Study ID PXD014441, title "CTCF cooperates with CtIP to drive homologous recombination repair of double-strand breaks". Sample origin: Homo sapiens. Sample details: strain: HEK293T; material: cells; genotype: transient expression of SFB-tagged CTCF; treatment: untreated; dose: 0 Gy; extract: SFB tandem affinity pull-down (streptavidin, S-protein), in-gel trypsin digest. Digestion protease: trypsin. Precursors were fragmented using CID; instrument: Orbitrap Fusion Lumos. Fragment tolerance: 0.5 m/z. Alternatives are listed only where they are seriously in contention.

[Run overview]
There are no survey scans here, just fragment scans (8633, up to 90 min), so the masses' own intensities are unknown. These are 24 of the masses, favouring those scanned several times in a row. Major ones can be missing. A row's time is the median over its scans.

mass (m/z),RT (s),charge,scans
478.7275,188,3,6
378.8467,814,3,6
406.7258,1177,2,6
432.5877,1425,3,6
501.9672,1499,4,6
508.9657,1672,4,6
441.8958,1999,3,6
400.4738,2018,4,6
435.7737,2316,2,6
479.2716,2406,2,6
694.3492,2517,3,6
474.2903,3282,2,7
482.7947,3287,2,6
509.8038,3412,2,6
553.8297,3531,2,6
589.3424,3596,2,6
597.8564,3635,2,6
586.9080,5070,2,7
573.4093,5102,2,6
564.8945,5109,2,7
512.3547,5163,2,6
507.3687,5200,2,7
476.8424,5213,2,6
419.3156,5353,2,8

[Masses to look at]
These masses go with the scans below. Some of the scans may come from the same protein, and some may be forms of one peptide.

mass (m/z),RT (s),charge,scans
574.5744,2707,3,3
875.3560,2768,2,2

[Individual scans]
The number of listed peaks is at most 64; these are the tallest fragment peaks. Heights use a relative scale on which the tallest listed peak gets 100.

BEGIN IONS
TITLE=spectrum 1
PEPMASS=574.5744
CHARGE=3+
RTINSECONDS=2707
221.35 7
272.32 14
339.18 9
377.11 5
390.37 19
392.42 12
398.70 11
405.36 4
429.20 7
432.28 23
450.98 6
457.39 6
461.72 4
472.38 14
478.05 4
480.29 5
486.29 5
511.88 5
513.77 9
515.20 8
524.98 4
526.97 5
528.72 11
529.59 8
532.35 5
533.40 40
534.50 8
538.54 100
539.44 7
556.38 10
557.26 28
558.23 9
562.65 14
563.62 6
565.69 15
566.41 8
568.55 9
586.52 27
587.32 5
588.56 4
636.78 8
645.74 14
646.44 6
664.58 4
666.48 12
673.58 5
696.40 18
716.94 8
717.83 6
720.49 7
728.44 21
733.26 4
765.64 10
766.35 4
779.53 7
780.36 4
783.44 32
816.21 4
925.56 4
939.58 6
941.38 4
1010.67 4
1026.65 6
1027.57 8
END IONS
Ions assigned: 272.32 (y2) | 432.28 (y3) | 533.40 (y4) | 696.40 (y5) | 783.44 (y6) | 392.42 (y6 2+) | 472.38 (y7 2+) | 528.72 (y8 2+) | 673.58 (y10 2+) | 666.48 (b5) | 779.53 (b6) | 390.37 (b6 2+) | 939.58 (b7) | 1026.65 (b8) | 513.77 (b8 2+) | 645.74 (b10 2+) | 728.44 (y11-H2O 2+) | 586.52 (b9-H2O 2+) | 716.94 (b11-H2O 2+) | 765.64 (b12-H2O 2+) | 534.50 (y4 iso1) | 780.36 (b6 iso1)
Putative IDs:
1. TFQC[Carbamidomethyl]ELC[Carbamidomethyl]SYTC[Carbamidomethyl]PR [secure]

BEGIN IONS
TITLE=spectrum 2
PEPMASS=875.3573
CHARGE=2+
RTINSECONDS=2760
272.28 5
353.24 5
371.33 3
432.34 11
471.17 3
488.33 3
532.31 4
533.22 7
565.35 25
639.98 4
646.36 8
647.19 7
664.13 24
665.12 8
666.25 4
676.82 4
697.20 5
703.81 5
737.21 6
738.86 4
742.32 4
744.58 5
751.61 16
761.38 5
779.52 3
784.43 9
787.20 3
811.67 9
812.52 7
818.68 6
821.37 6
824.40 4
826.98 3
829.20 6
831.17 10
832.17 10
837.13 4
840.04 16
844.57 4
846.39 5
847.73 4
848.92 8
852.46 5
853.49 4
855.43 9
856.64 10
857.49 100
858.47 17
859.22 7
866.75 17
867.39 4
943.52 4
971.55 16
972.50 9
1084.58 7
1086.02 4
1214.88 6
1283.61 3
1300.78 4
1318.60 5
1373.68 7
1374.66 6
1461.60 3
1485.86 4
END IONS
Against scan 1, this peptide measures about 28.00 Da heavier. Recurring here: scan 1's b6, y2 and y3.
Ions assigned: 272.28 (y2) | 432.34 (y3) | 971.55 (y7) | 1084.58 (y8) | 1373.68 (y10) | 751.61 (y11 2+) | 779.52 (b6) | 1318.60 (b10) | 761.38 (b6-H2O) | 1461.60 (b11-NH3) | 866.75 (p-H2O 2+) | 972.50 (y7 iso1) | 1374.66 (y10 iso1)
Putative IDs:
1. TFQC[Carbamidomethyl]ELC[Carbamidomethyl]S[Formyl]YTC[Carbamidomethyl]PR [favoured]
2. TFQC[Carbamidomethyl]ELC[Carbamidomethyl]SYT[Formyl]C[Carbamidomethyl]PR [outside chance]

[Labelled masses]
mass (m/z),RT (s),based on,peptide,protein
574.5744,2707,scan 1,TFQC[Carbamidomethyl]ELC[Carbamidomethyl]SYTC[Carbamidomethyl]PR,CTCF
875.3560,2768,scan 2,TFQC[Carbamidomethyl]ELC[Carbamidomethyl]S[Formyl]YTC[Carbamidomethyl]PR (site uncertain),CTCF